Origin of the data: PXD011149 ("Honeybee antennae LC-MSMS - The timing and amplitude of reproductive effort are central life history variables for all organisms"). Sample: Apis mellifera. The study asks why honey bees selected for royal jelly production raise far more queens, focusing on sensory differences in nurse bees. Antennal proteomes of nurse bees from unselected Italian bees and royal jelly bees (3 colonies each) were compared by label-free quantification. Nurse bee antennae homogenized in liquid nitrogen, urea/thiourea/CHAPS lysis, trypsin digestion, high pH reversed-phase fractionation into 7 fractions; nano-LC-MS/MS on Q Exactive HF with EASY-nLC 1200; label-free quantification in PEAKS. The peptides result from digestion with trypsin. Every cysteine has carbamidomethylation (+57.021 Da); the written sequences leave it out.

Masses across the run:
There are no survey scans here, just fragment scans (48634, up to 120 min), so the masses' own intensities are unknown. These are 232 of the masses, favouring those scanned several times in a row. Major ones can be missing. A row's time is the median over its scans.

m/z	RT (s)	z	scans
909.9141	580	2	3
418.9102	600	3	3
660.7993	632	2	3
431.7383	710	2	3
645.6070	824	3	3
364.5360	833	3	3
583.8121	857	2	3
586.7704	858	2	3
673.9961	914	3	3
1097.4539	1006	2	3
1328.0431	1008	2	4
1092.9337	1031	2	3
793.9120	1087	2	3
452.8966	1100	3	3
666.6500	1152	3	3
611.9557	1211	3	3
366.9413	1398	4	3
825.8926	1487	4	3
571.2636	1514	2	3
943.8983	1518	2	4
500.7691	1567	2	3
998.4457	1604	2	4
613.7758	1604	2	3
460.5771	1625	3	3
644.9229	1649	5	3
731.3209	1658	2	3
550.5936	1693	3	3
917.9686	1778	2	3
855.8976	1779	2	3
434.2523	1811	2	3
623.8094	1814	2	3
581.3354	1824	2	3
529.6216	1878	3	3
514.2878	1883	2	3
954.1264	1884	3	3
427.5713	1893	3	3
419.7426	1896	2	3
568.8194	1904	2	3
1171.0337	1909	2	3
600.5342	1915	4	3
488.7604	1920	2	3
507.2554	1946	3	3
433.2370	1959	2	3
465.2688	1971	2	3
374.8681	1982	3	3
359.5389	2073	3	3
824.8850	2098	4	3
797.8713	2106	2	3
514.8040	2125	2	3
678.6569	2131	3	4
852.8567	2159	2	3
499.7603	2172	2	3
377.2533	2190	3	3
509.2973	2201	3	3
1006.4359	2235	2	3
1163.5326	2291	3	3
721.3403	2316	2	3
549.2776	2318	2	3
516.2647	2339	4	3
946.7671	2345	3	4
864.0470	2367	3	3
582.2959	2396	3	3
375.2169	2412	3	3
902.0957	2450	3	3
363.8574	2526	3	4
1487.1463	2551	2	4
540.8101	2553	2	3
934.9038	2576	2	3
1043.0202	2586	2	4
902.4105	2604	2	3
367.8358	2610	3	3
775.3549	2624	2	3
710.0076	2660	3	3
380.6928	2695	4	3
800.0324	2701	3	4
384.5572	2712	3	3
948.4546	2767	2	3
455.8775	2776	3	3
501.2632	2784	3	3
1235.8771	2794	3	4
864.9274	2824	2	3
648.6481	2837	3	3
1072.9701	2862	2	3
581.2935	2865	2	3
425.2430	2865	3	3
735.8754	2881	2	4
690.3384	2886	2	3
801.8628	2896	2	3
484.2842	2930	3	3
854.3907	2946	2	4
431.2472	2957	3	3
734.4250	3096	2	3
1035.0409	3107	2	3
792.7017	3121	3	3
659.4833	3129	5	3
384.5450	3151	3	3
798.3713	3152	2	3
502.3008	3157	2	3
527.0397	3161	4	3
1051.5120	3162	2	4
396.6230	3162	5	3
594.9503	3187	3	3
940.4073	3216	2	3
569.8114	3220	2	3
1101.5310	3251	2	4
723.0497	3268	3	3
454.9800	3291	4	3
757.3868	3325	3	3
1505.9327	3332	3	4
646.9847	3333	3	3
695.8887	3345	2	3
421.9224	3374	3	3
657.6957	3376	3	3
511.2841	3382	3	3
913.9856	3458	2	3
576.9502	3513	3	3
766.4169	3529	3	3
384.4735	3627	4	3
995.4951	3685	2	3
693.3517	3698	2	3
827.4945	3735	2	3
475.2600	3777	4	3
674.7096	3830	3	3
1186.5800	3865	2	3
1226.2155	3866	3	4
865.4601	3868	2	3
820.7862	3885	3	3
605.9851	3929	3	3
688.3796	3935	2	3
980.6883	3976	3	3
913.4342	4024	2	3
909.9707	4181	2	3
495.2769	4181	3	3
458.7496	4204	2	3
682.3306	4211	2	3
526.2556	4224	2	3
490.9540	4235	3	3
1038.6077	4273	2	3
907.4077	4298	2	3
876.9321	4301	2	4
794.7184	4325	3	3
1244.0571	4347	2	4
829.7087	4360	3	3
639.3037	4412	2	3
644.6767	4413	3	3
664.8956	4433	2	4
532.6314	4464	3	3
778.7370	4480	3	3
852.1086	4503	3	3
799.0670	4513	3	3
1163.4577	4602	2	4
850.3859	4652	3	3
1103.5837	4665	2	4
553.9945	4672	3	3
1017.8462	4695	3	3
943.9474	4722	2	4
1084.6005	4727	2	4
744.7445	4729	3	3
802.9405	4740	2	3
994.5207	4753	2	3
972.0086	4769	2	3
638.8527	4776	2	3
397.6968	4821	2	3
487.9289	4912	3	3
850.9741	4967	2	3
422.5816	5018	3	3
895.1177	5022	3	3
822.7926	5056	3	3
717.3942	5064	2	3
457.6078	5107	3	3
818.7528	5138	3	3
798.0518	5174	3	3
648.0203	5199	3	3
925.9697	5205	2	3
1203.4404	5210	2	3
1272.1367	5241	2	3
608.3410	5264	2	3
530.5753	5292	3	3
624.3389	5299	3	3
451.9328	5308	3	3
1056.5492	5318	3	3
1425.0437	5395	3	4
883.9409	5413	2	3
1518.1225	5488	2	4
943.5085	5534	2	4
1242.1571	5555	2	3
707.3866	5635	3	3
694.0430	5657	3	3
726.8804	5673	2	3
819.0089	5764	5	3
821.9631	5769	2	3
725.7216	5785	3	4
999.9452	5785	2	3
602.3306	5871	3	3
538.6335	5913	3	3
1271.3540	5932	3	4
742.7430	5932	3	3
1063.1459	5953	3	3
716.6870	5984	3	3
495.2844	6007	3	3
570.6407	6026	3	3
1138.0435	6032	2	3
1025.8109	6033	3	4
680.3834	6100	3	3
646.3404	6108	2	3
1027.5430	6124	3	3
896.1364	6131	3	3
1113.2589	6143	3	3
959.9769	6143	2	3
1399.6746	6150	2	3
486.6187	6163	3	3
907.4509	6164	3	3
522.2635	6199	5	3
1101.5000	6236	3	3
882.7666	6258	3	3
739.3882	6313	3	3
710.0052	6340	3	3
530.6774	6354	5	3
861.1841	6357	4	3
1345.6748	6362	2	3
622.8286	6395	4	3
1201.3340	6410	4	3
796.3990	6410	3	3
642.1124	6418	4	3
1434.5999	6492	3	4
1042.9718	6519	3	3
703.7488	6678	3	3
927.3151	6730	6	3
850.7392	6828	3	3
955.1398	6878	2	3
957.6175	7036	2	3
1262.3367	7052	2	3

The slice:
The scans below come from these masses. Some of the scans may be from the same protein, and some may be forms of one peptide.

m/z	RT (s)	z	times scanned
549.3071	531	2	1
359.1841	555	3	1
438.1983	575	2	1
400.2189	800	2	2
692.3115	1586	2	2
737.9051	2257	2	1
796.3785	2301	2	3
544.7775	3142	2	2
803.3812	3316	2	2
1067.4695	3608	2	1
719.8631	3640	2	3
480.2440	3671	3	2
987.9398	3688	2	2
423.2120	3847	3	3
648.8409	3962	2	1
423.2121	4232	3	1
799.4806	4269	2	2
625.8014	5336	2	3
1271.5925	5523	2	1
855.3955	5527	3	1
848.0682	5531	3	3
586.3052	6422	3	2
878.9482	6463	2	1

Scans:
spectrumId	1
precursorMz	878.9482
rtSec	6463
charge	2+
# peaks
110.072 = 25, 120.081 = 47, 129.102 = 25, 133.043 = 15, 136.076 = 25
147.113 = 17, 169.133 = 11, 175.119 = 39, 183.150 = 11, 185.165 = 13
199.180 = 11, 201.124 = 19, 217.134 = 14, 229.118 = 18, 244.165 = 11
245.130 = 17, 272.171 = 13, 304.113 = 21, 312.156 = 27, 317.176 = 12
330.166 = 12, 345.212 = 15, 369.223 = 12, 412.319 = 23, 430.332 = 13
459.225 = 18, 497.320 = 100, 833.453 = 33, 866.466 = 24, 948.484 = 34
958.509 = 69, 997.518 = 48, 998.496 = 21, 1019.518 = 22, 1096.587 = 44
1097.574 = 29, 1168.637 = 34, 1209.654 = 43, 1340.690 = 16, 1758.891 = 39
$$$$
Suggested sequence: TSDLMLVMSNLYTLR
Assignment confidence: good
From: UTP--glucose-1-phosphate uridylyltransferase (412069, A0A7M7GWK7)
Peak assignments: 136.076 immonium Y, 175.119 y1+, 304.113 b3+, 866.466 y7+, 997.518 y8+, 1096.587 y9+, 1209.654 y10+, 1340.690 y11+

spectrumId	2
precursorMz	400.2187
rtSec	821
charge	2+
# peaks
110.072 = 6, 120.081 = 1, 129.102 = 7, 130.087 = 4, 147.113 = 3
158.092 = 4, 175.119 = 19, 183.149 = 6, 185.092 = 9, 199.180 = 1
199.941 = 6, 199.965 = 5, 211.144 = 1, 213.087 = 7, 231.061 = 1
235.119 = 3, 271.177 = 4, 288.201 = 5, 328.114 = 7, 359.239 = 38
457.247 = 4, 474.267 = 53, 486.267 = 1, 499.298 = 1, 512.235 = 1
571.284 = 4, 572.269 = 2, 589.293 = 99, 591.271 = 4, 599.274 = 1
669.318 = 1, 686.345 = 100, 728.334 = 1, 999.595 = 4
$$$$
Suggested sequence: LPDDAIR
Assignment confidence: firm
From: UTP--glucose-1-phosphate uridylyltransferase (412069, A0A7M7GWK7)
Peak assignments: 158.092 y1-NH3+, 175.119 y1+, 183.149 a2+, 185.092 internal-PD-CO, 211.144 b2+, 213.087 internal-PD, 231.061 internal-DD, 271.177 y2-NH3+, 288.201 y2+, 328.114 internal-PDD, 359.239 y3+, 474.267 y4+, 512.235 b5+, 571.284 y5-H2O+, 572.269 y5-NH3+, 589.293 y5+, 669.318 y6-NH3+, 686.345 y6+

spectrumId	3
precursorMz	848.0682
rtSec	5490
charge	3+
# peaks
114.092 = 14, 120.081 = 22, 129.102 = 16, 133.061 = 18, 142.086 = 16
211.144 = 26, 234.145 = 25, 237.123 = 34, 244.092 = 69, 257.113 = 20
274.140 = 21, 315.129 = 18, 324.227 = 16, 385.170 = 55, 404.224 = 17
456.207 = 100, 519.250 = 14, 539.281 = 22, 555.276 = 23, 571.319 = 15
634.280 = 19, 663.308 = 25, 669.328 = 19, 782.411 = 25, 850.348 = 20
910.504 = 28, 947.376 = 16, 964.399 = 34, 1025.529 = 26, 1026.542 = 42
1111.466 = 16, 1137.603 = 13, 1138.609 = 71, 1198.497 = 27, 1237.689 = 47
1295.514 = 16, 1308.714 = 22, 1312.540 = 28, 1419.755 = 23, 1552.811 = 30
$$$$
Suggested sequence: TYNANVPLILMNSFNTDDDTQR
Assignment confidence: good
From: UTP--glucose-1-phosphate uridylyltransferase (412069, A0A7M7GWK7)
Peak assignments: 120.081 immonium F, 237.123 a2+, 324.227 internal-PLI, 404.224 y3+, 519.250 y4+, 634.280 y5+, 663.308 b6+, 850.348 y7+, 947.376 y8-NH3+, 964.399 y8+, 1111.466 y9+, 1198.497 y10+, 1295.514 y11-NH3+, 1312.540 y11+

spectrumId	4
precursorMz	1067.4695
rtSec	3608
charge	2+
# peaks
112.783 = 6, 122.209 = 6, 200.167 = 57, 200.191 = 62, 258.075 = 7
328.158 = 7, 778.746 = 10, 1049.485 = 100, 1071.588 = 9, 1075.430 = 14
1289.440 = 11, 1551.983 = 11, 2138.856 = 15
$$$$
Suggested sequence: M[Oxidation]YNFDGLDLDWSFPNQR
Assignment confidence: speculative
From: Chitinase-3-like protein 1 (LOC100577156, A0A7M7GJ95), if the peptide is right
Peak assignments: 1049.485 y8+

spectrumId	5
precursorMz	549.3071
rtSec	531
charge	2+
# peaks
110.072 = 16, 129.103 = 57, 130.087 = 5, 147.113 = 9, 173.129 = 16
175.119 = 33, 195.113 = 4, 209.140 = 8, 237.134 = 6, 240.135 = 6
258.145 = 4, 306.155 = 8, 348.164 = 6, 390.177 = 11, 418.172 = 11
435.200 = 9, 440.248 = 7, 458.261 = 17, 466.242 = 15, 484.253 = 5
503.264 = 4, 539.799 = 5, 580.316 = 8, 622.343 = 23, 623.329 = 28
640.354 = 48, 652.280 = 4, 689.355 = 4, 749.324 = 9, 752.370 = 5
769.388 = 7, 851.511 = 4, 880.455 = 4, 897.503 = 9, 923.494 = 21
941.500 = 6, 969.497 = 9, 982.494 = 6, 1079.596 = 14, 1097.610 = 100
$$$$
Suggested sequence: SLKEPPRDR
Assignment confidence: firm
From: Large ribosomal subunit protein uL11 (550715, A0A7M7H5N4)
Peak assignments: 173.129 a2+, 175.119 y1+, 440.248 b4-H2O+, 458.261 b4+, 466.242 internal-PPRD, 622.343 y5-H2O+, 623.329 y5-NH3+, 640.354 y5+, 752.370 y6-NH3+, 923.494 b8+, 1097.610 p+

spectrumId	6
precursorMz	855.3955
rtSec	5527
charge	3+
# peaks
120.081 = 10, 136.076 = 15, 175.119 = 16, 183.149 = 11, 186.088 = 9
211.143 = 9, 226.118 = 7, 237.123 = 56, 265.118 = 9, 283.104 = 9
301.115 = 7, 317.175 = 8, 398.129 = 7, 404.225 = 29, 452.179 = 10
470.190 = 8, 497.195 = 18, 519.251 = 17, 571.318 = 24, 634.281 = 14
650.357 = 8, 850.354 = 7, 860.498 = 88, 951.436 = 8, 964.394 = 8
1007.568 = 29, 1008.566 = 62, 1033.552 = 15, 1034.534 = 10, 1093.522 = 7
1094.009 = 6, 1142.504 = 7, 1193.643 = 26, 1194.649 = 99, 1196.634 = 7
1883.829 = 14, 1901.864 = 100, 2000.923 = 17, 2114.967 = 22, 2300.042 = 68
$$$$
Suggested sequence: no reliable match

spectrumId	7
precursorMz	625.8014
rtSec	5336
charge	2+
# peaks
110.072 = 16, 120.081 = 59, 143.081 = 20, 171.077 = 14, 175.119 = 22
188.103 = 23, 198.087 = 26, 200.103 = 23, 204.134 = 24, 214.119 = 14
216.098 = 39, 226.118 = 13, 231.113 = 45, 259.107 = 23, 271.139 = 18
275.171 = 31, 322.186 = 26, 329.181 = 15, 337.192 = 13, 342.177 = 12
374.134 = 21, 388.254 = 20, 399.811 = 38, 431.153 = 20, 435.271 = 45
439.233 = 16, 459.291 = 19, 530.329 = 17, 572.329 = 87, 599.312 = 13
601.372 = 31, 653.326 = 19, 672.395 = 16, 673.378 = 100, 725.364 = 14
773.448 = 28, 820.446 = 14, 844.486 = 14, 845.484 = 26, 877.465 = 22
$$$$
Suggested sequence: [Gln->pyro-Glu]-QFDGFTHLFR
Assignment confidence: firm
From: UTP--glucose-1-phosphate uridylyltransferase (412069, A0A7M7GWK7)
Peak assignments: 110.072 immonium H, 120.081 immonium F, 175.119 y1+, 231.113 a2+, 259.107 b2+, 322.186 y2+, 337.192 y5++, 374.134 b3+, 431.153 b4+, 435.271 y3+, 439.233 y7++, 572.329 y4+, 673.378 y5+, 820.446 y6+, 877.465 y7+
Probable co-eluting peptide: NTLAQAAAQSAATAAAALAGK/3 at m/z 624.34, with 204.134 y2+, 216.098 b2+, 275.171 y3+, 329.181 b3+, 388.254 y4+, 459.291 y5+, 530.329 y6+, 599.312 b6+, 773.448 y9+, 844.486 y10+

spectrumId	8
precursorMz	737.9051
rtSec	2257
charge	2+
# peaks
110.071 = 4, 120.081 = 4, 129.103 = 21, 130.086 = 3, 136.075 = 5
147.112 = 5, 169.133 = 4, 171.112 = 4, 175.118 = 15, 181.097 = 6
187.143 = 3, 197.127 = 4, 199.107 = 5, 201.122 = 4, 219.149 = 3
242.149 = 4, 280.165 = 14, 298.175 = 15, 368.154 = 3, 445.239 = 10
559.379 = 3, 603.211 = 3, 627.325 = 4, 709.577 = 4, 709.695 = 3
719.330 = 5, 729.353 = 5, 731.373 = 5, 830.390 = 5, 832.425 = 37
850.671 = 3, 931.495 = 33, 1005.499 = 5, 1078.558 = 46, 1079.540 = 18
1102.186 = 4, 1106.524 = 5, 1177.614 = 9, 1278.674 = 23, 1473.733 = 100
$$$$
Suggested sequence: VPTVFVTNSGNALR
Assignment confidence: firm
From: Haloacid dehalogenase-like hydrolase domain-containing 5 (410690, A0A7M7R6L4)
Peak assignments: 120.081 immonium F, 169.133 a2+, 171.112 internal-PT-CO, 175.118 y1+, 181.097 internal-PT-H2O, 197.127 b2+, 199.107 internal-PT, 201.122 internal-TV, 280.165 b3-H2O+, 298.175 b3+, 731.373 y7+, 832.425 y8+, 931.495 y9+, 1078.558 y10+, 1177.614 y11+, 1278.674 y12+

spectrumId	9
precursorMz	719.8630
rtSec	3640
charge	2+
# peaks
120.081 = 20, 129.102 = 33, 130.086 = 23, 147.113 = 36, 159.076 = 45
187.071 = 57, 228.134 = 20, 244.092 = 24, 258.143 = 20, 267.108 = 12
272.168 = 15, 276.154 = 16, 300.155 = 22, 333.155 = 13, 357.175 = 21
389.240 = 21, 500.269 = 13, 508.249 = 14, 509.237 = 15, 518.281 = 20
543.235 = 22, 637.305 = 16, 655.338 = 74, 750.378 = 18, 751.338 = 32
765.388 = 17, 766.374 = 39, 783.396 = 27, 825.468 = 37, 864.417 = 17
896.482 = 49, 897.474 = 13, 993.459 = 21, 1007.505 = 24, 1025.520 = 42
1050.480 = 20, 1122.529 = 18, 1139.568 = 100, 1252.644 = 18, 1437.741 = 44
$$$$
Suggested sequence: DALNELQHELEK
Assignment confidence: firm
From: UTP--glucose-1-phosphate uridylyltransferase (412069, A0A7M7GWK7)
Peak assignments: 129.102 y1-H2O+, 130.086 y1-NH3+, 147.113 y1+, 159.076 a2+, 187.071 b2+, 228.134 internal-LN, 244.092 internal-NE, 258.143 y2-H2O+, 267.108 internal-HE, 276.154 y2+, 300.155 b3+, 357.175 internal-LNE, 389.240 y3+, 500.269 y4-H2O+, 508.249 internal-ELQH, 509.237 internal-HELE, 518.281 y4+, 543.235 b5+, 655.338 y5+, 765.388 y6-H2O+, 766.374 b7-H2O+, 783.396 y6+, 896.482 y7+, 1007.505 y8-H2O+, 1025.520 y8+, 1050.480 b9+, 1122.529 y9-NH3+, 1139.568 y9+, 1252.644 y10+

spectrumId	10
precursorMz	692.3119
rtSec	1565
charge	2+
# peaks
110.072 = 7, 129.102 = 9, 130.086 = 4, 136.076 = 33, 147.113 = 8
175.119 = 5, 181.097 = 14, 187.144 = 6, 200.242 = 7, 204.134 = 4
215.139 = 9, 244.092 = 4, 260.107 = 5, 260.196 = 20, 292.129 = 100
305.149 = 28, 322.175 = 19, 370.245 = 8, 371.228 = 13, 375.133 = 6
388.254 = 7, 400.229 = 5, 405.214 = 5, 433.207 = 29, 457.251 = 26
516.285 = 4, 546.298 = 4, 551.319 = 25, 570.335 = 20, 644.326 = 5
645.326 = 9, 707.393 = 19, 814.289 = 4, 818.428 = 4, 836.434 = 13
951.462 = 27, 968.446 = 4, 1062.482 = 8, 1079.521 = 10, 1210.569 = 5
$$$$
Suggested sequence: [Acetyl]-MMQDEHLGGPAR
Assignment confidence: firm
From: Protein RER1 (410094, A0A7M7GVY3)
Peak assignments: 110.072 immonium H, 175.119 y1+, 375.133 internal-MQD, 400.229 y4+, 457.251 y5+, 570.335 y6+, 707.393 y7+, 814.289 b6+, 818.428 y8-H2O+, 836.434 y8+, 951.462 y9+, 1079.521 y10+, 1210.569 y11+

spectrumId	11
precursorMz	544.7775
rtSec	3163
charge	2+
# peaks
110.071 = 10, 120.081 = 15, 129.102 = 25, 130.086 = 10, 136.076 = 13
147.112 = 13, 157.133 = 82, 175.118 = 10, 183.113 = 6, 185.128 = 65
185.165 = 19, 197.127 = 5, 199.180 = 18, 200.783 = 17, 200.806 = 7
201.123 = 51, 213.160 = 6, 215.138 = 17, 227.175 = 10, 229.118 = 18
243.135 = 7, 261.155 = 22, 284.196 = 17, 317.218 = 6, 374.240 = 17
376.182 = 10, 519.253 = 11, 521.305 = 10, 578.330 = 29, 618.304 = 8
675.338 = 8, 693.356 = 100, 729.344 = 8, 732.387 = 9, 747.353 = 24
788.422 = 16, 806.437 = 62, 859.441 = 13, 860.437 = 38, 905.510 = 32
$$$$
Suggested sequence: DLIEEIN[Deamidated]GGK
Assignment confidence: firm
From: Large ribosomal subunit protein uL11 (550715, A0A7M7H5N4)
Peak assignments: 129.102 y1-H2O+, 130.086 y1-NH3+, 147.112 y1+, 201.123 a2+, 229.118 b2+, 261.155 y3+, 376.182 y4+, 618.304 y6+, 729.344 y7-H2O+, 747.353 y7+, 860.437 y8+

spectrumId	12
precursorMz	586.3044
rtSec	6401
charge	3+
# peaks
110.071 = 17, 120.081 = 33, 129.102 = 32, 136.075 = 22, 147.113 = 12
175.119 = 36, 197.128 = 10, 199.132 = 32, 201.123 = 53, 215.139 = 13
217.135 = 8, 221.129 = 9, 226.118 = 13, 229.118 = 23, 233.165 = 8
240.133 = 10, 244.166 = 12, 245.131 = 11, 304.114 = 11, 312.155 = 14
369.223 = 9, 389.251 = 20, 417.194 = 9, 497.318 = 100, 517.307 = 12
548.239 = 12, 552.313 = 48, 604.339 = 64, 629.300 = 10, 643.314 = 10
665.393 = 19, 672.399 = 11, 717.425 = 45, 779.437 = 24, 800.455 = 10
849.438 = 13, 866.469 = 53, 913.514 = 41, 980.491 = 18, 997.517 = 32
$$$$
Same neutral mass as scan 1, in a different charge state. The peaks in common include that scan's b3+, y1+, y7+ and y8+.
Suggested sequence: TSDLMLVMSNLYTLR
Assignment confidence: firm
From: UTP--glucose-1-phosphate uridylyltransferase (412069, A0A7M7GWK7)
Peak assignments: 136.075 immonium Y, 175.119 y1+, 304.114 b3+, 389.251 y3+, 417.194 b4+, 548.239 b5+, 552.313 y4+, 643.314 b6-H2O+, 665.393 y5+, 779.437 y6+, 849.438 y7-NH3+, 866.469 y7+, 980.491 y8-NH3+, 997.517 y8+

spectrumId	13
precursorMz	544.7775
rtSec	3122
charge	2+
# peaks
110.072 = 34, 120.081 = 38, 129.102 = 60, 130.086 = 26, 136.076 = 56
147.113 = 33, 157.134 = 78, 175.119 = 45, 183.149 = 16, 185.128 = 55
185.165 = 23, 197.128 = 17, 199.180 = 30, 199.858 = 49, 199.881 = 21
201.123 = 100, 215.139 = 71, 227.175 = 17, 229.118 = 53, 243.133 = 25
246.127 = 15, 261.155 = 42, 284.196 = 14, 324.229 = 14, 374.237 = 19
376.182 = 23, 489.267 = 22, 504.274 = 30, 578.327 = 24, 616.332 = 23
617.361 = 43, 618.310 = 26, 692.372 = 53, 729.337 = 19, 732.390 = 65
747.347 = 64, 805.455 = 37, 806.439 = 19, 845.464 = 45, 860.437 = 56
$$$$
The same precursor as scan 11. The peaks in common include scan 11's b2+, y1+, y3+, y4+, y6+, y7+ and y8+.
Suggested sequence: DLIEEIN[Deamidated]GGK
Assignment confidence: firm
From: Large ribosomal subunit protein uL11 (550715, A0A7M7H5N4)
Peak assignments: 129.102 y1-H2O+, 130.086 y1-NH3+, 147.113 y1+, 201.123 a2+, 229.118 b2+, 261.155 y3+, 376.182 y4+, 489.267 y5+, 618.310 y6+, 729.337 y7-H2O+, 747.347 y7+, 860.437 y8+

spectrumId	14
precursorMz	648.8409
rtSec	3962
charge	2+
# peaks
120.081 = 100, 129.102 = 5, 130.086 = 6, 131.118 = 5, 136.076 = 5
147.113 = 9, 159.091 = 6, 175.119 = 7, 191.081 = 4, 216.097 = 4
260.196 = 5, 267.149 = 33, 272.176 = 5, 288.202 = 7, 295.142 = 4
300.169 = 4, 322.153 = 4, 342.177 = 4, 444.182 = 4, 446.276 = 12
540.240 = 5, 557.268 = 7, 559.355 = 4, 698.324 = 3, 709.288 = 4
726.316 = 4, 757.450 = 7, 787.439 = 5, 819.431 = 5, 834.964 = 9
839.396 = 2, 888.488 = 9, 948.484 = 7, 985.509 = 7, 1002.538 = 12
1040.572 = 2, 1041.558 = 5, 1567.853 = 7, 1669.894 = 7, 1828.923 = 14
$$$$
Suggested sequence: FFNTNNLWIK
Assignment confidence: firm
From: UTP--glucose-1-phosphate uridylyltransferase (412069, A0A7M7GWK7)
Peak assignments: 120.081 immonium F, 129.102 y1-H2O+, 130.086 y1-NH3+, 147.113 y1+, 159.091 immonium W, 216.097 internal-NT, 260.196 y2+, 267.149 a2+, 272.176 internal-LW-CO, 295.142 b2+, 300.169 internal-LW, 342.177 internal-NNL, 444.182 internal-NTNN, 446.276 y3+, 559.355 y4+, 787.439 y6+, 888.488 y7+, 985.509 y8-NH3+, 1002.538 y8+

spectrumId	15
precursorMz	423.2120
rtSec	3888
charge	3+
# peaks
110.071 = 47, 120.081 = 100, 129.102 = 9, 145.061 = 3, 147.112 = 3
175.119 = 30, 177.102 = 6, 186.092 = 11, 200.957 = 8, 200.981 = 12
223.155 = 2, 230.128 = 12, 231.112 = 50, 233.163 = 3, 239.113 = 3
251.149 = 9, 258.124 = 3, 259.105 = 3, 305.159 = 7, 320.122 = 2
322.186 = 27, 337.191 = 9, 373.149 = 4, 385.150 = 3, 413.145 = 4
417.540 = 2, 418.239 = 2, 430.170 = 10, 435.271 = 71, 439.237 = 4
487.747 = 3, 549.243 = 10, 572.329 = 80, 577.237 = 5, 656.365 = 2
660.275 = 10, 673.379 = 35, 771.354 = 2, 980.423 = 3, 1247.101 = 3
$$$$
Against scan 7, the neutral mass is about 17.03 Da heavier. Recurring here: scan 7's y1+, y2+, y3+, y4+, y5+, y5++ and y7++.
Suggested sequence: QFDGFTHLFR
Assignment confidence: firm
From: UTP--glucose-1-phosphate uridylyltransferase (412069, A0A7M7GWK7)
Peak assignments: 110.071 immonium H, 120.081 immonium F, 175.119 y1+, 223.155 internal-HL-CO, 239.113 internal-TH, 251.149 internal-HL, 258.124 b2-H2O+, 259.105 b2-NH3+, 305.159 y2-NH3+, 320.122 internal-FDG, 322.186 y2+, 337.191 y5++, 373.149 b3-H2O+, 417.540 p-NH3+++, 430.170 b4-H2O+, 435.271 y3+, 439.237 y7++, 487.747 y8-H2O++, 572.329 y4+, 577.237 b5-H2O+, 673.379 y5+

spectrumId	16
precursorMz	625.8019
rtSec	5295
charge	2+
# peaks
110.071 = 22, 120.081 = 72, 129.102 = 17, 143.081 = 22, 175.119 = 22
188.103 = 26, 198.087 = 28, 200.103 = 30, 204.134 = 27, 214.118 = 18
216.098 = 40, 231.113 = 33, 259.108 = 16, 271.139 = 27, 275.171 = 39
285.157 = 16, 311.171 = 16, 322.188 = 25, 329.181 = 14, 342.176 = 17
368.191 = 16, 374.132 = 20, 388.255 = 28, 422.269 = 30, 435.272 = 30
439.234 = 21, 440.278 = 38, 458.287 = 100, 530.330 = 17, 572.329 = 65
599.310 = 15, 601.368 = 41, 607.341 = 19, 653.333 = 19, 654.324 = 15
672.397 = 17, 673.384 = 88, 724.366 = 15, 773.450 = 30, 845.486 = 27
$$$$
Same precursor as scan 7. The peaks in common include that scan's b2+, b3+, y1+, y2+, y3+, y4+, y5+ and y7++.
Suggested sequence: [Gln->pyro-Glu]-QFDGFTHLFR
Assignment confidence: firm
From: UTP--glucose-1-phosphate uridylyltransferase (412069, A0A7M7GWK7)
Peak assignments: 110.071 immonium H, 120.081 immonium F, 175.119 y1+, 231.113 a2+, 259.108 b2+, 322.188 y2+, 374.132 b3+, 435.272 y3+, 439.234 y7++, 572.329 y4+, 673.384 y5+
Probable co-eluting peptide: NTLAQAAAQSAATAAAALAGK/3 at m/z 624.34, with 204.134 y2+, 216.098 b2+, 275.171 y3+, 329.181 b3+, 388.255 y4+, 530.330 y6+, 601.368 y7+, 773.450 y9+

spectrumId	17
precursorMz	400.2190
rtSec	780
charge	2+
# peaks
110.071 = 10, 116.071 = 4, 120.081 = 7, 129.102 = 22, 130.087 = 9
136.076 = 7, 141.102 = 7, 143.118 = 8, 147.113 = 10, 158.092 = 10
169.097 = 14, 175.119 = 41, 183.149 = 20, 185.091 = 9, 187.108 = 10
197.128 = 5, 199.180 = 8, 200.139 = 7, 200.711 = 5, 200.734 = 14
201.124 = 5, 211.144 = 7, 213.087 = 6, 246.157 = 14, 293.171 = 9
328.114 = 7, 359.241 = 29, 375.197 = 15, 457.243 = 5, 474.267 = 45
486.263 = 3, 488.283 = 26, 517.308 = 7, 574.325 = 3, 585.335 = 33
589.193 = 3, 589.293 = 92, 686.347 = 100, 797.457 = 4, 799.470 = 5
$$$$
Same precursor as scan 2. The peaks in common include scan 2's b2+, y1+, y3+, y4+, y5+ and y6+.
Suggested sequence: LPDDAIR
Assignment confidence: firm
From: UTP--glucose-1-phosphate uridylyltransferase (412069, A0A7M7GWK7)
Peak assignments: 158.092 y1-NH3+, 175.119 y1+, 183.149 a2+, 185.091 internal-PD-CO, 211.144 b2+, 213.087 internal-PD, 328.114 internal-PDD, 359.241 y3+, 457.243 y4-NH3+, 474.267 y4+, 589.293 y5+, 686.347 y6+

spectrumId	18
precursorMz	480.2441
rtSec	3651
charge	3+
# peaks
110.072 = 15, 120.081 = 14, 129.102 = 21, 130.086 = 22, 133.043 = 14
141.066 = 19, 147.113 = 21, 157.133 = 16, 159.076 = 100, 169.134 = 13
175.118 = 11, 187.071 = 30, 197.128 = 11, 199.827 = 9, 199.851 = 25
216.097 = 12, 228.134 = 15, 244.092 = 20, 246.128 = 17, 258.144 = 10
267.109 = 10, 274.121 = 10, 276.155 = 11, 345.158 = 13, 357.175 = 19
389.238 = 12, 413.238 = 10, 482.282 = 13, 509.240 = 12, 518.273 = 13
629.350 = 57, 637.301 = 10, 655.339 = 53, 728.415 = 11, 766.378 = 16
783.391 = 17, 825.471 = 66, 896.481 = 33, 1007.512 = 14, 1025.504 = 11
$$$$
Same neutral mass as scan 9, in a different charge state and at about the same time. Shared peaks include that scan's b2+, y1+, y2+, y3+, y5+, y6+ and y7+.
Suggested sequence: DALNELQHELEK
Assignment confidence: firm
From: UTP--glucose-1-phosphate uridylyltransferase (412069, A0A7M7GWK7)
Peak assignments: 110.072 immonium H, 129.102 y1-H2O+, 130.086 y1-NH3+, 147.113 y1+, 159.076 a2+, 187.071 b2+, 216.097 internal-NE-CO, 228.134 internal-LN, 244.092 internal-NE, 258.144 y2-H2O+, 267.109 internal-HE, 276.155 y2+, 357.175 internal-LNE, 389.238 y3+, 655.339 y5+, 766.378 b7-H2O+, 783.391 y6+, 896.481 y7+, 1007.512 y8-H2O+
Probable co-eluting peptide: GTCIAIPVFGLHR/3 at m/z 480.93, with 175.118 y1+, 482.282 y4+, 629.350 y5+, 728.415 y6+, 825.471 y7+

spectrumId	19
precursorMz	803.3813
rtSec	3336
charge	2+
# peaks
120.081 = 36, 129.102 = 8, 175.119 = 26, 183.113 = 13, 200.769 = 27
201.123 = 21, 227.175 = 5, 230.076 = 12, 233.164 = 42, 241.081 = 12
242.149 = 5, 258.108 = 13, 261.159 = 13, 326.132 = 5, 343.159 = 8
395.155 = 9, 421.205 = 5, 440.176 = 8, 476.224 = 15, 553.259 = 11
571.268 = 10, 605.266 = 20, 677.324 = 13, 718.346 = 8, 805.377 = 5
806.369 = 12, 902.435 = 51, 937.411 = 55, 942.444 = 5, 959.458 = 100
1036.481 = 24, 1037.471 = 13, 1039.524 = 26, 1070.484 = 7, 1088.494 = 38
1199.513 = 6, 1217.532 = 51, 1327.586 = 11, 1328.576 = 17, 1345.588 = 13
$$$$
Suggested sequence: FLQEEGPSLEWDR
Assignment confidence: firm
From: UTP--glucose-1-phosphate uridylyltransferase (412069, A0A7M7GWK7)
Peak assignments: 120.081 immonium F, 175.119 y1+, 183.113 internal-SL-H2O, 201.123 internal-SL, 233.164 a2+, 242.149 internal-LQ, 258.108 internal-QE, 261.159 b2+, 476.224 y3+, 605.266 y4+, 718.346 y5+, 805.377 y6+, 902.435 y7+, 942.444 y8-NH3+, 959.458 y8+, 1070.484 y9-H2O+, 1088.494 y9+, 1199.513 y10-H2O+, 1217.532 y10+, 1327.586 y11-H2O+, 1328.576 y11-NH3+, 1345.588 y11+

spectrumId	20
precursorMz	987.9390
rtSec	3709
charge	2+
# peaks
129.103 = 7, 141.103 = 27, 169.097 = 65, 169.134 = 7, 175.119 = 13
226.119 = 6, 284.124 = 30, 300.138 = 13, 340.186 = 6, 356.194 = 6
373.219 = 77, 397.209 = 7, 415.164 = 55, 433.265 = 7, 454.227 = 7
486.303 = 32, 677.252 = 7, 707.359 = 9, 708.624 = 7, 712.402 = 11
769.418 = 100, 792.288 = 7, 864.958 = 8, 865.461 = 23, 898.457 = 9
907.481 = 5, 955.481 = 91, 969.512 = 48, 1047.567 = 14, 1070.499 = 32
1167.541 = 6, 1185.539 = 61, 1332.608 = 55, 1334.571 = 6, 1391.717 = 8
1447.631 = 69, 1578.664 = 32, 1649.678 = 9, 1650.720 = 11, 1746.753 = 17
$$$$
Suggested sequence: IDPAMDFDDGEGPELPTR
Assignment confidence: firm
From: Protein RER1 (410094, A0A7M7GVY3)
Peak assignments: 141.103 internal-PA-CO, 169.097 internal-PA, 175.119 y1+, 284.124 internal-DPA, 300.138 internal-PAM, 340.186 internal-PEL, 356.194 y3-NH3+, 373.219 y3+, 397.209 b4+, 415.164 internal-DPAM, 486.303 y4+, 712.402 y6+, 769.418 y7+, 898.457 y8+, 955.481 y9+, 1070.499 y10+, 1167.541 y11-H2O+, 1185.539 y11+, 1332.608 y12+, 1447.631 y13+, 1578.664 y14+, 1746.753 y16+

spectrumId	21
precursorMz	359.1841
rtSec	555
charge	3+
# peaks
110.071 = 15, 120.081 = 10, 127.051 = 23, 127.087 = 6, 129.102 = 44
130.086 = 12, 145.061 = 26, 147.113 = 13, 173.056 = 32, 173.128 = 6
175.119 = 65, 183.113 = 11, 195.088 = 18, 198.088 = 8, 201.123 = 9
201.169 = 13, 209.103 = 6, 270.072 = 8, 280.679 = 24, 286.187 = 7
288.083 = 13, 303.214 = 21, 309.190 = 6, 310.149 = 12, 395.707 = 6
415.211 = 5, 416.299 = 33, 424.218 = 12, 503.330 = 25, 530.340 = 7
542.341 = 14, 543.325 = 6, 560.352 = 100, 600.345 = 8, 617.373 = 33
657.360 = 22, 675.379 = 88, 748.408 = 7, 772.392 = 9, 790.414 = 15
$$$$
Suggested sequence: LDGDDGSLKR
Assignment confidence: firm
From: UTP--glucose-1-phosphate uridylyltransferase (412069, A0A7M7GWK7)
Peak assignments: 127.051 internal-GS-H2O, 145.061 internal-GS, 173.056 internal-DG, 175.119 y1+, 201.123 a2+, 280.679 y5++, 286.187 y2-NH3+, 288.083 internal-DGD, 303.214 y2+, 395.707 y7++, 415.211 y8-H2O++, 416.299 y3+, 424.218 y8++, 503.330 y4+, 542.341 y5-H2O+, 543.325 y5-NH3+, 560.352 y5+, 675.379 y6+, 772.392 y7-H2O+

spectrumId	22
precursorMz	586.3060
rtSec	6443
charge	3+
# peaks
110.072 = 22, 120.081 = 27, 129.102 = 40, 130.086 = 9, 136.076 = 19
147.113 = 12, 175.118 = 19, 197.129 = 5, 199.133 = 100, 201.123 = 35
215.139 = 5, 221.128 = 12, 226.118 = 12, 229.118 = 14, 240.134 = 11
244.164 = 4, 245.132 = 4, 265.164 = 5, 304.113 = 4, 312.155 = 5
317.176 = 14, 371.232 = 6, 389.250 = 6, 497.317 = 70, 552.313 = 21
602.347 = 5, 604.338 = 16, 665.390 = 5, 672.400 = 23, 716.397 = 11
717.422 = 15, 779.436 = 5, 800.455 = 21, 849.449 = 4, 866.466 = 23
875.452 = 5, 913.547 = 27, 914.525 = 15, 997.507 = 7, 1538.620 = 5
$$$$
The same precursor as scan 12. Shared peaks include that scan's b3+, y1+, y3+, y4+, y5+, y6+, y7+ and y8+.
Suggested sequence: TSDLMLVMSNLYTLR
Assignment confidence: firm
From: UTP--glucose-1-phosphate uridylyltransferase (412069, A0A7M7GWK7)
Peak assignments: 136.076 immonium Y, 175.118 y1+, 304.113 b3+, 371.232 y3-H2O+, 389.250 y3+, 552.313 y4+, 665.390 y5+, 779.436 y6+, 849.449 y7-NH3+, 866.466 y7+, 997.507 y8+

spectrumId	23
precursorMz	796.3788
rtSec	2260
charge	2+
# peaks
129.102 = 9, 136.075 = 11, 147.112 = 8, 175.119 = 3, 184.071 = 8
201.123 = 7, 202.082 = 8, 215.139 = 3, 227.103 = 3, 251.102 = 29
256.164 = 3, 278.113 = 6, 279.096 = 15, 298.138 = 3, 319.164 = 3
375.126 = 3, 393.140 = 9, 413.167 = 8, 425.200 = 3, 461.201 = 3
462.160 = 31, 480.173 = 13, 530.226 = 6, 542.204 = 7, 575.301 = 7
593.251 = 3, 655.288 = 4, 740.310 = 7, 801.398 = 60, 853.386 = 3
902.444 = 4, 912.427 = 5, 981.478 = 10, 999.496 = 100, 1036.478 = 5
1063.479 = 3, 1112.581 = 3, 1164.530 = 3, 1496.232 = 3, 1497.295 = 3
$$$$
Suggested sequence: DYNSLPTPEGEELK
Assignment confidence: firm
From: UTP--glucose-1-phosphate uridylyltransferase (412069, A0A7M7GWK7)
Peak assignments: 129.102 y1-H2O+, 136.075 immonium Y, 147.112 y1+, 184.071 internal-NS-H2O, 201.123 internal-SL, 202.082 internal-NS, 227.103 internal-PE, 251.102 a2+, 278.113 internal-YN, 279.096 b2+, 375.126 b3-H2O+, 393.140 b3+, 413.167 internal-PEGE, 425.200 internal-PTPE, 462.160 b4-H2O+, 480.173 b4+, 542.204 internal-PEGEE, 575.301 y5+, 593.251 b5+, 655.288 internal-PEGEEL, 801.398 y7+, 902.444 y8+, 981.478 y9-H2O+, 999.496 y9+, 1112.581 y10+

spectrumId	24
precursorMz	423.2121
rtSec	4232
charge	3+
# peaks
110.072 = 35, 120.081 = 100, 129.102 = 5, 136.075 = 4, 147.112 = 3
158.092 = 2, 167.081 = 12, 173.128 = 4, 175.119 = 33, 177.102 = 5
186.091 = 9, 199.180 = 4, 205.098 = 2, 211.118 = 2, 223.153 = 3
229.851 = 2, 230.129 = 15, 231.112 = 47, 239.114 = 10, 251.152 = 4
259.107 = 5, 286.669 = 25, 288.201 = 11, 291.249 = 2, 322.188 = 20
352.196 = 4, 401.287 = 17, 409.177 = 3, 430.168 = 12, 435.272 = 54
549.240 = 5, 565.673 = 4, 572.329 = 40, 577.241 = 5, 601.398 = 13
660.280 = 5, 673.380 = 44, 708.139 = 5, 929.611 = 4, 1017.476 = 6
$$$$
The same precursor as scan 15, but 6 min later. Shared peaks include scan 15's y1+, y2+, y3+, y4+ and y5+.
Suggested sequence: QFDGFTHLFR
Assignment confidence: firm
From: UTP--glucose-1-phosphate uridylyltransferase (412069, A0A7M7GWK7)
Peak assignments: 110.072 immonium H, 120.081 immonium F, 158.092 y1-NH3+, 175.119 y1+, 177.102 internal-GF-CO, 205.098 internal-GF, 211.118 internal-TH-CO, 239.114 internal-TH, 251.152 internal-HL, 259.107 b2-NH3+, 286.669 y4++, 322.188 y2+, 352.196 internal-THL, 430.168 b4-H2O+, 435.272 y3+, 572.329 y4+, 577.241 b5-H2O+, 673.380 y5+

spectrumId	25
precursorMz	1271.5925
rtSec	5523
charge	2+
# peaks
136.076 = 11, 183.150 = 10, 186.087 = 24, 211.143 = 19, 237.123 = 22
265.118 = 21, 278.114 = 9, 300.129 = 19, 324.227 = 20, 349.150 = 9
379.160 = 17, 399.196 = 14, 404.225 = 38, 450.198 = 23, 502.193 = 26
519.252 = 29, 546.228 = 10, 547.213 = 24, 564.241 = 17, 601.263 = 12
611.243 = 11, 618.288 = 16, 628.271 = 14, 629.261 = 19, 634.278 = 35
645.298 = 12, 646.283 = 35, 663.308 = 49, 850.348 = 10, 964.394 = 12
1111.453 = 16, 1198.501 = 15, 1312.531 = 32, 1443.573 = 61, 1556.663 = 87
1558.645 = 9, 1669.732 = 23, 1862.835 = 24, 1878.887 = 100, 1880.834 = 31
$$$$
The same neutral mass as scan 3, at another charge. Shared peaks include scan 3's y3+, y4+, y5+, y7+, y8+, y9+, y10+ and y11+.
Suggested sequence: TYNANVPLILMNSFNTDDDTQR
Assignment confidence: firm
From: UTP--glucose-1-phosphate uridylyltransferase (412069, A0A7M7GWK7)
Peak assignments: 136.076 immonium Y, 183.150 internal-PL-CO, 186.087 internal-NA, 211.143 internal-PL, 237.123 a2+, 265.118 b2+, 278.114 internal-YN, 300.129 internal-NAN, 324.227 internal-PLI, 349.150 internal-YNA, 379.160 b3+, 399.196 internal-NANV, 404.225 y3+, 450.198 b4+, 519.252 y4+, 546.228 b5-H2O+, 547.213 b5-NH3+, 564.241 b5+, 634.278 y5+, 645.298 b6-H2O+, 646.283 b6-NH3+, 663.308 b6+, 850.348 y7+, 964.394 y8+, 1111.453 y9+, 1198.501 y10+, 1312.531 y11+, 1443.573 y12+, 1556.663 y13+, 1669.732 y14+, 1862.835 y16-NH3+

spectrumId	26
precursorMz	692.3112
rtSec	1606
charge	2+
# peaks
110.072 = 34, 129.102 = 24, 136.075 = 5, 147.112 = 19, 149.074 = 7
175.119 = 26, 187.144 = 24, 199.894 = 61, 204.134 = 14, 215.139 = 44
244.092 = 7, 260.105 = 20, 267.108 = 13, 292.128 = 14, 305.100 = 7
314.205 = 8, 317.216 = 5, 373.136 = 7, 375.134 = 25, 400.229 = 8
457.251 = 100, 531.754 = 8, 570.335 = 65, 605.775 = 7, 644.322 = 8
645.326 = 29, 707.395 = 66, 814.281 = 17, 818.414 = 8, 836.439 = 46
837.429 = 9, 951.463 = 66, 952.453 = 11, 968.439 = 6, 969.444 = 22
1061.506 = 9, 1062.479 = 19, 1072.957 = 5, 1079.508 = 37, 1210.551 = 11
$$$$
Same precursor as scan 10. Recurring here: that scan's y4+, y5+, y6+, y7+, y8+, y9+, y10+ and y11+.
Suggested sequence: [Acetyl]-MMQDEHLGGPAR
Assignment confidence: firm
From: Protein RER1 (410094, A0A7M7GVY3)
Peak assignments: 110.072 immonium H, 175.119 y1+, 244.092 internal-QD, 260.105 internal-MQ, 267.108 internal-EH, 305.100 b2+, 373.136 internal-QDE, 375.134 internal-MQD, 400.229 y4+, 457.251 y5+, 531.754 y10-NH3++, 570.335 y6+, 605.775 y11++, 707.395 y7+, 814.281 b6+, 818.414 y8-H2O+, 836.439 y8+, 951.463 y9+, 1061.506 y10-H2O+, 1062.479 y10-NH3+, 1079.508 y10+, 1210.551 y11+

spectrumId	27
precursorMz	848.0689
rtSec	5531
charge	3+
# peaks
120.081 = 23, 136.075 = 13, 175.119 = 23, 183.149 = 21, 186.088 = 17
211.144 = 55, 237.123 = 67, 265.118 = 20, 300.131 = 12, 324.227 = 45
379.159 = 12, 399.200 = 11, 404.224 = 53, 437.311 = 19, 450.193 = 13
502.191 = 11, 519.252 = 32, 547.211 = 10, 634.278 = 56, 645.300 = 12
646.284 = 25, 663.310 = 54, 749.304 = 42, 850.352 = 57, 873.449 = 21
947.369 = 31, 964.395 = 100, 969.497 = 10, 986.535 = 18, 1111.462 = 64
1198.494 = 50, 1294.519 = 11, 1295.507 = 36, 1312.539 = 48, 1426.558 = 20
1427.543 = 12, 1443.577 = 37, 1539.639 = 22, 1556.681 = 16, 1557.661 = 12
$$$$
Same precursor as scan 3. The peaks in common include scan 3's y3+, y4+, y5+, y7+, y8+, y9+, y10+ and y11+.
Suggested sequence: TYNANVPLILMNSFNTDDDTQR
Assignment confidence: firm
From: UTP--glucose-1-phosphate uridylyltransferase (412069, A0A7M7GWK7)
Peak assignments: 120.081 immonium F, 136.075 immonium Y, 175.119 y1+, 183.149 internal-PL-CO, 186.088 internal-NA, 211.144 internal-PL, 237.123 a2+, 265.118 b2+, 300.131 internal-NAN, 324.227 internal-PLI, 379.159 b3+, 399.200 internal-NANV, 404.224 y3+, 437.311 internal-PLIL, 450.193 b4+, 519.252 y4+, 547.211 b5-NH3+, 634.278 y5+, 645.300 b6-H2O+, 646.284 b6-NH3+, 663.310 b6+, 749.304 y6+, 850.352 y7+, 873.449 b8+, 947.369 y8-NH3+, 964.395 y8+, 969.497 b9-NH3+, 986.535 b9+, 1111.462 y9+, 1198.494 y10+, 1294.519 y11-H2O+, 1295.507 y11-NH3+, 1312.539 y11+, 1426.558 y12-NH3+, 1443.577 y12+, 1539.639 y13-NH3+

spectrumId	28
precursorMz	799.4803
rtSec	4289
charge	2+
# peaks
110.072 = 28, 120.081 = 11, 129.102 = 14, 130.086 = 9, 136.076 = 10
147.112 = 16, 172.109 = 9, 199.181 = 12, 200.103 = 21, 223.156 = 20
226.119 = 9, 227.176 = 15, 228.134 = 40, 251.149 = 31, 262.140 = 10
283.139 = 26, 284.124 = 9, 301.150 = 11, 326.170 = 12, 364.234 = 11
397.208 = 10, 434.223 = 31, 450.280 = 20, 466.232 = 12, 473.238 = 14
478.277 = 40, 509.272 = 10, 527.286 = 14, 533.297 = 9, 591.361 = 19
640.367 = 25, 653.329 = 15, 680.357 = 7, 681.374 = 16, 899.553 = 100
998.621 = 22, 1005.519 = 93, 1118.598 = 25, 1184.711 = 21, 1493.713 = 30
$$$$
Suggested sequence: QATISVVPSAASLIIK
Assignment confidence: good
From: Large ribosomal subunit protein uL11 (550715, A0A7M7H5N4)
Peak assignments: 129.102 y1-H2O+, 130.086 y1-NH3+, 147.112 y1+, 172.109 a2+, 200.103 b2+, 283.139 b3-H2O+, 284.124 b3-NH3+, 301.150 b3+, 397.208 b4-NH3+, 450.280 y9++, 899.553 y9+, 998.621 y10+, 1184.711 y12+
Probable co-eluting peptide: VQIHLPIDFVTADK/2 at m/z 798.44, with 228.134 b2+, 262.140 y2+, 434.223 y4+, 478.277 b4+, 591.361 b5+, 680.357 y6+, 1005.519 y9+

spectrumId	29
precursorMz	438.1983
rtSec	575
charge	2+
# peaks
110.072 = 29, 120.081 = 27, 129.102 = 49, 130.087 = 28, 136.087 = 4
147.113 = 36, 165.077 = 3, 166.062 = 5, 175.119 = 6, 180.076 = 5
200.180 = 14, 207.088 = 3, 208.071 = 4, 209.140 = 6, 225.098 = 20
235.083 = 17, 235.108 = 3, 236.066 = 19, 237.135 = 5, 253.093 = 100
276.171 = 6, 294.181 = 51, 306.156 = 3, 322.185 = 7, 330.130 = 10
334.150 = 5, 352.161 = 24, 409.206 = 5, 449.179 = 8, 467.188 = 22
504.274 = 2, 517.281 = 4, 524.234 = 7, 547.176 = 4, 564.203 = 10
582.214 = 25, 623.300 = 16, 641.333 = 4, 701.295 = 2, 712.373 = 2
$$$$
Suggested sequence: DHVDDFK
Assignment confidence: firm
From: UTP--glucose-1-phosphate uridylyltransferase (412069, A0A7M7GWK7)
Peak assignments: 110.072 immonium H, 120.081 immonium F, 129.102 y1-H2O+, 130.087 y1-NH3+, 147.113 y1+, 209.140 internal-HV-CO, 225.098 a2+, 235.083 b2-H2O+, 237.135 internal-HV, 253.093 b2+, 276.171 y2-H2O+, 294.181 y2+, 330.130 internal-VDD, 334.150 b3-H2O+, 352.161 b3+, 409.206 y3+, 449.179 b4-H2O+, 467.188 b4+, 524.234 y4+, 564.203 b5-H2O+, 582.214 b5+, 623.300 y5+

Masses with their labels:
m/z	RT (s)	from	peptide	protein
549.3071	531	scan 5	SLKEPPRDR	Large ribosomal subunit protein uL11 (A0A7M7H5N4)
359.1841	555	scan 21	LDGDDGSLKR	UTP--glucose-1-phosphate uridylyltransferase (A0A7M7GWK7)
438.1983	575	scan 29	DHVDDFK	UTP--glucose-1-phosphate uridylyltransferase (A0A7M7GWK7)
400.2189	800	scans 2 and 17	LPDDAIR	UTP--glucose-1-phosphate uridylyltransferase (A0A7M7GWK7)
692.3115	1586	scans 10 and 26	[Acetyl]-MMQDEHLGGPAR	Protein RER1 (A0A7M7GVY3)
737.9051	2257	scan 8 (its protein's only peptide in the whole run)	VPTVFVTNSGNALR	Haloacid dehalogenase-like hydrolase domain-containing 5 (A0A7M7R6L4) (rests on one peptide)
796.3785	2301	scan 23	DYNSLPTPEGEELK	UTP--glucose-1-phosphate uridylyltransferase (A0A7M7GWK7)
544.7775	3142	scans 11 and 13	DLIEEIN[Deamidated]GGK	Large ribosomal subunit protein uL11 (A0A7M7H5N4)
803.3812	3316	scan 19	FLQEEGPSLEWDR	UTP--glucose-1-phosphate uridylyltransferase (A0A7M7GWK7)
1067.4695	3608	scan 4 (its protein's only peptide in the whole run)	M[Oxidation]YNFDGLDLDWSFPNQR (only a guess)	Chitinase-3-like protein 1 (A0A7M7GJ95), if the peptide is right (rests on one peptide)
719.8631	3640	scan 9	DALNELQHELEK	UTP--glucose-1-phosphate uridylyltransferase (A0A7M7GWK7)
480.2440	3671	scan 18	DALNELQHELEK	UTP--glucose-1-phosphate uridylyltransferase (A0A7M7GWK7)
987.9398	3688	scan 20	IDPAMDFDDGEGPELPTR	Protein RER1 (A0A7M7GVY3)
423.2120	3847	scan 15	QFDGFTHLFR	UTP--glucose-1-phosphate uridylyltransferase (A0A7M7GWK7)
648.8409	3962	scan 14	FFNTNNLWIK	UTP--glucose-1-phosphate uridylyltransferase (A0A7M7GWK7)
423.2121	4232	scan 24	QFDGFTHLFR	UTP--glucose-1-phosphate uridylyltransferase (A0A7M7GWK7)
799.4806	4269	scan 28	QATISVVPSAASLIIK	Large ribosomal subunit protein uL11 (A0A7M7H5N4)
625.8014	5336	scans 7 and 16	[Gln->pyro-Glu]-QFDGFTHLFR	UTP--glucose-1-phosphate uridylyltransferase (A0A7M7GWK7)
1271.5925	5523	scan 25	TYNANVPLILMNSFNTDDDTQR	UTP--glucose-1-phosphate uridylyltransferase (A0A7M7GWK7)
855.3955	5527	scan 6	no label	-
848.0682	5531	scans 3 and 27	TYNANVPLILMNSFNTDDDTQR	UTP--glucose-1-phosphate uridylyltransferase (A0A7M7GWK7)
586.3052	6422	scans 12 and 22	TSDLMLVMSNLYTLR	UTP--glucose-1-phosphate uridylyltransferase (A0A7M7GWK7)
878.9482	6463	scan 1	TSDLMLVMSNLYTLR	UTP--glucose-1-phosphate uridylyltransferase (A0A7M7GWK7)

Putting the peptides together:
- Scans 1, 2, 3, 7, 9, 12, 14, 15, 16, 17, 18, 19, 21, 22, 23, 24, 25, 27 and 29: 10 peptides of UTP--glucose-1-phosphate uridylyltransferase (412069, A0A7M7GWK7). These scans cover residues 7-16, 33-44, 60-69, 71-83, 87-107, 157-178, 317-323, 330-339 and 402-416 of its 513 residues.
- Scans 5, 11, 13 and 28: 3 peptides of Large ribosomal subunit protein uL11 (550715, A0A7M7H5N4). These scans cover residues 68-92 and 150-159 of its 165 residues.
- Scans 10, 20 and 26: 2 peptides of Protein RER1 (410094, A0A7M7GVY3). These scans cover residues 1-12 and 85-102 of its 197 residues.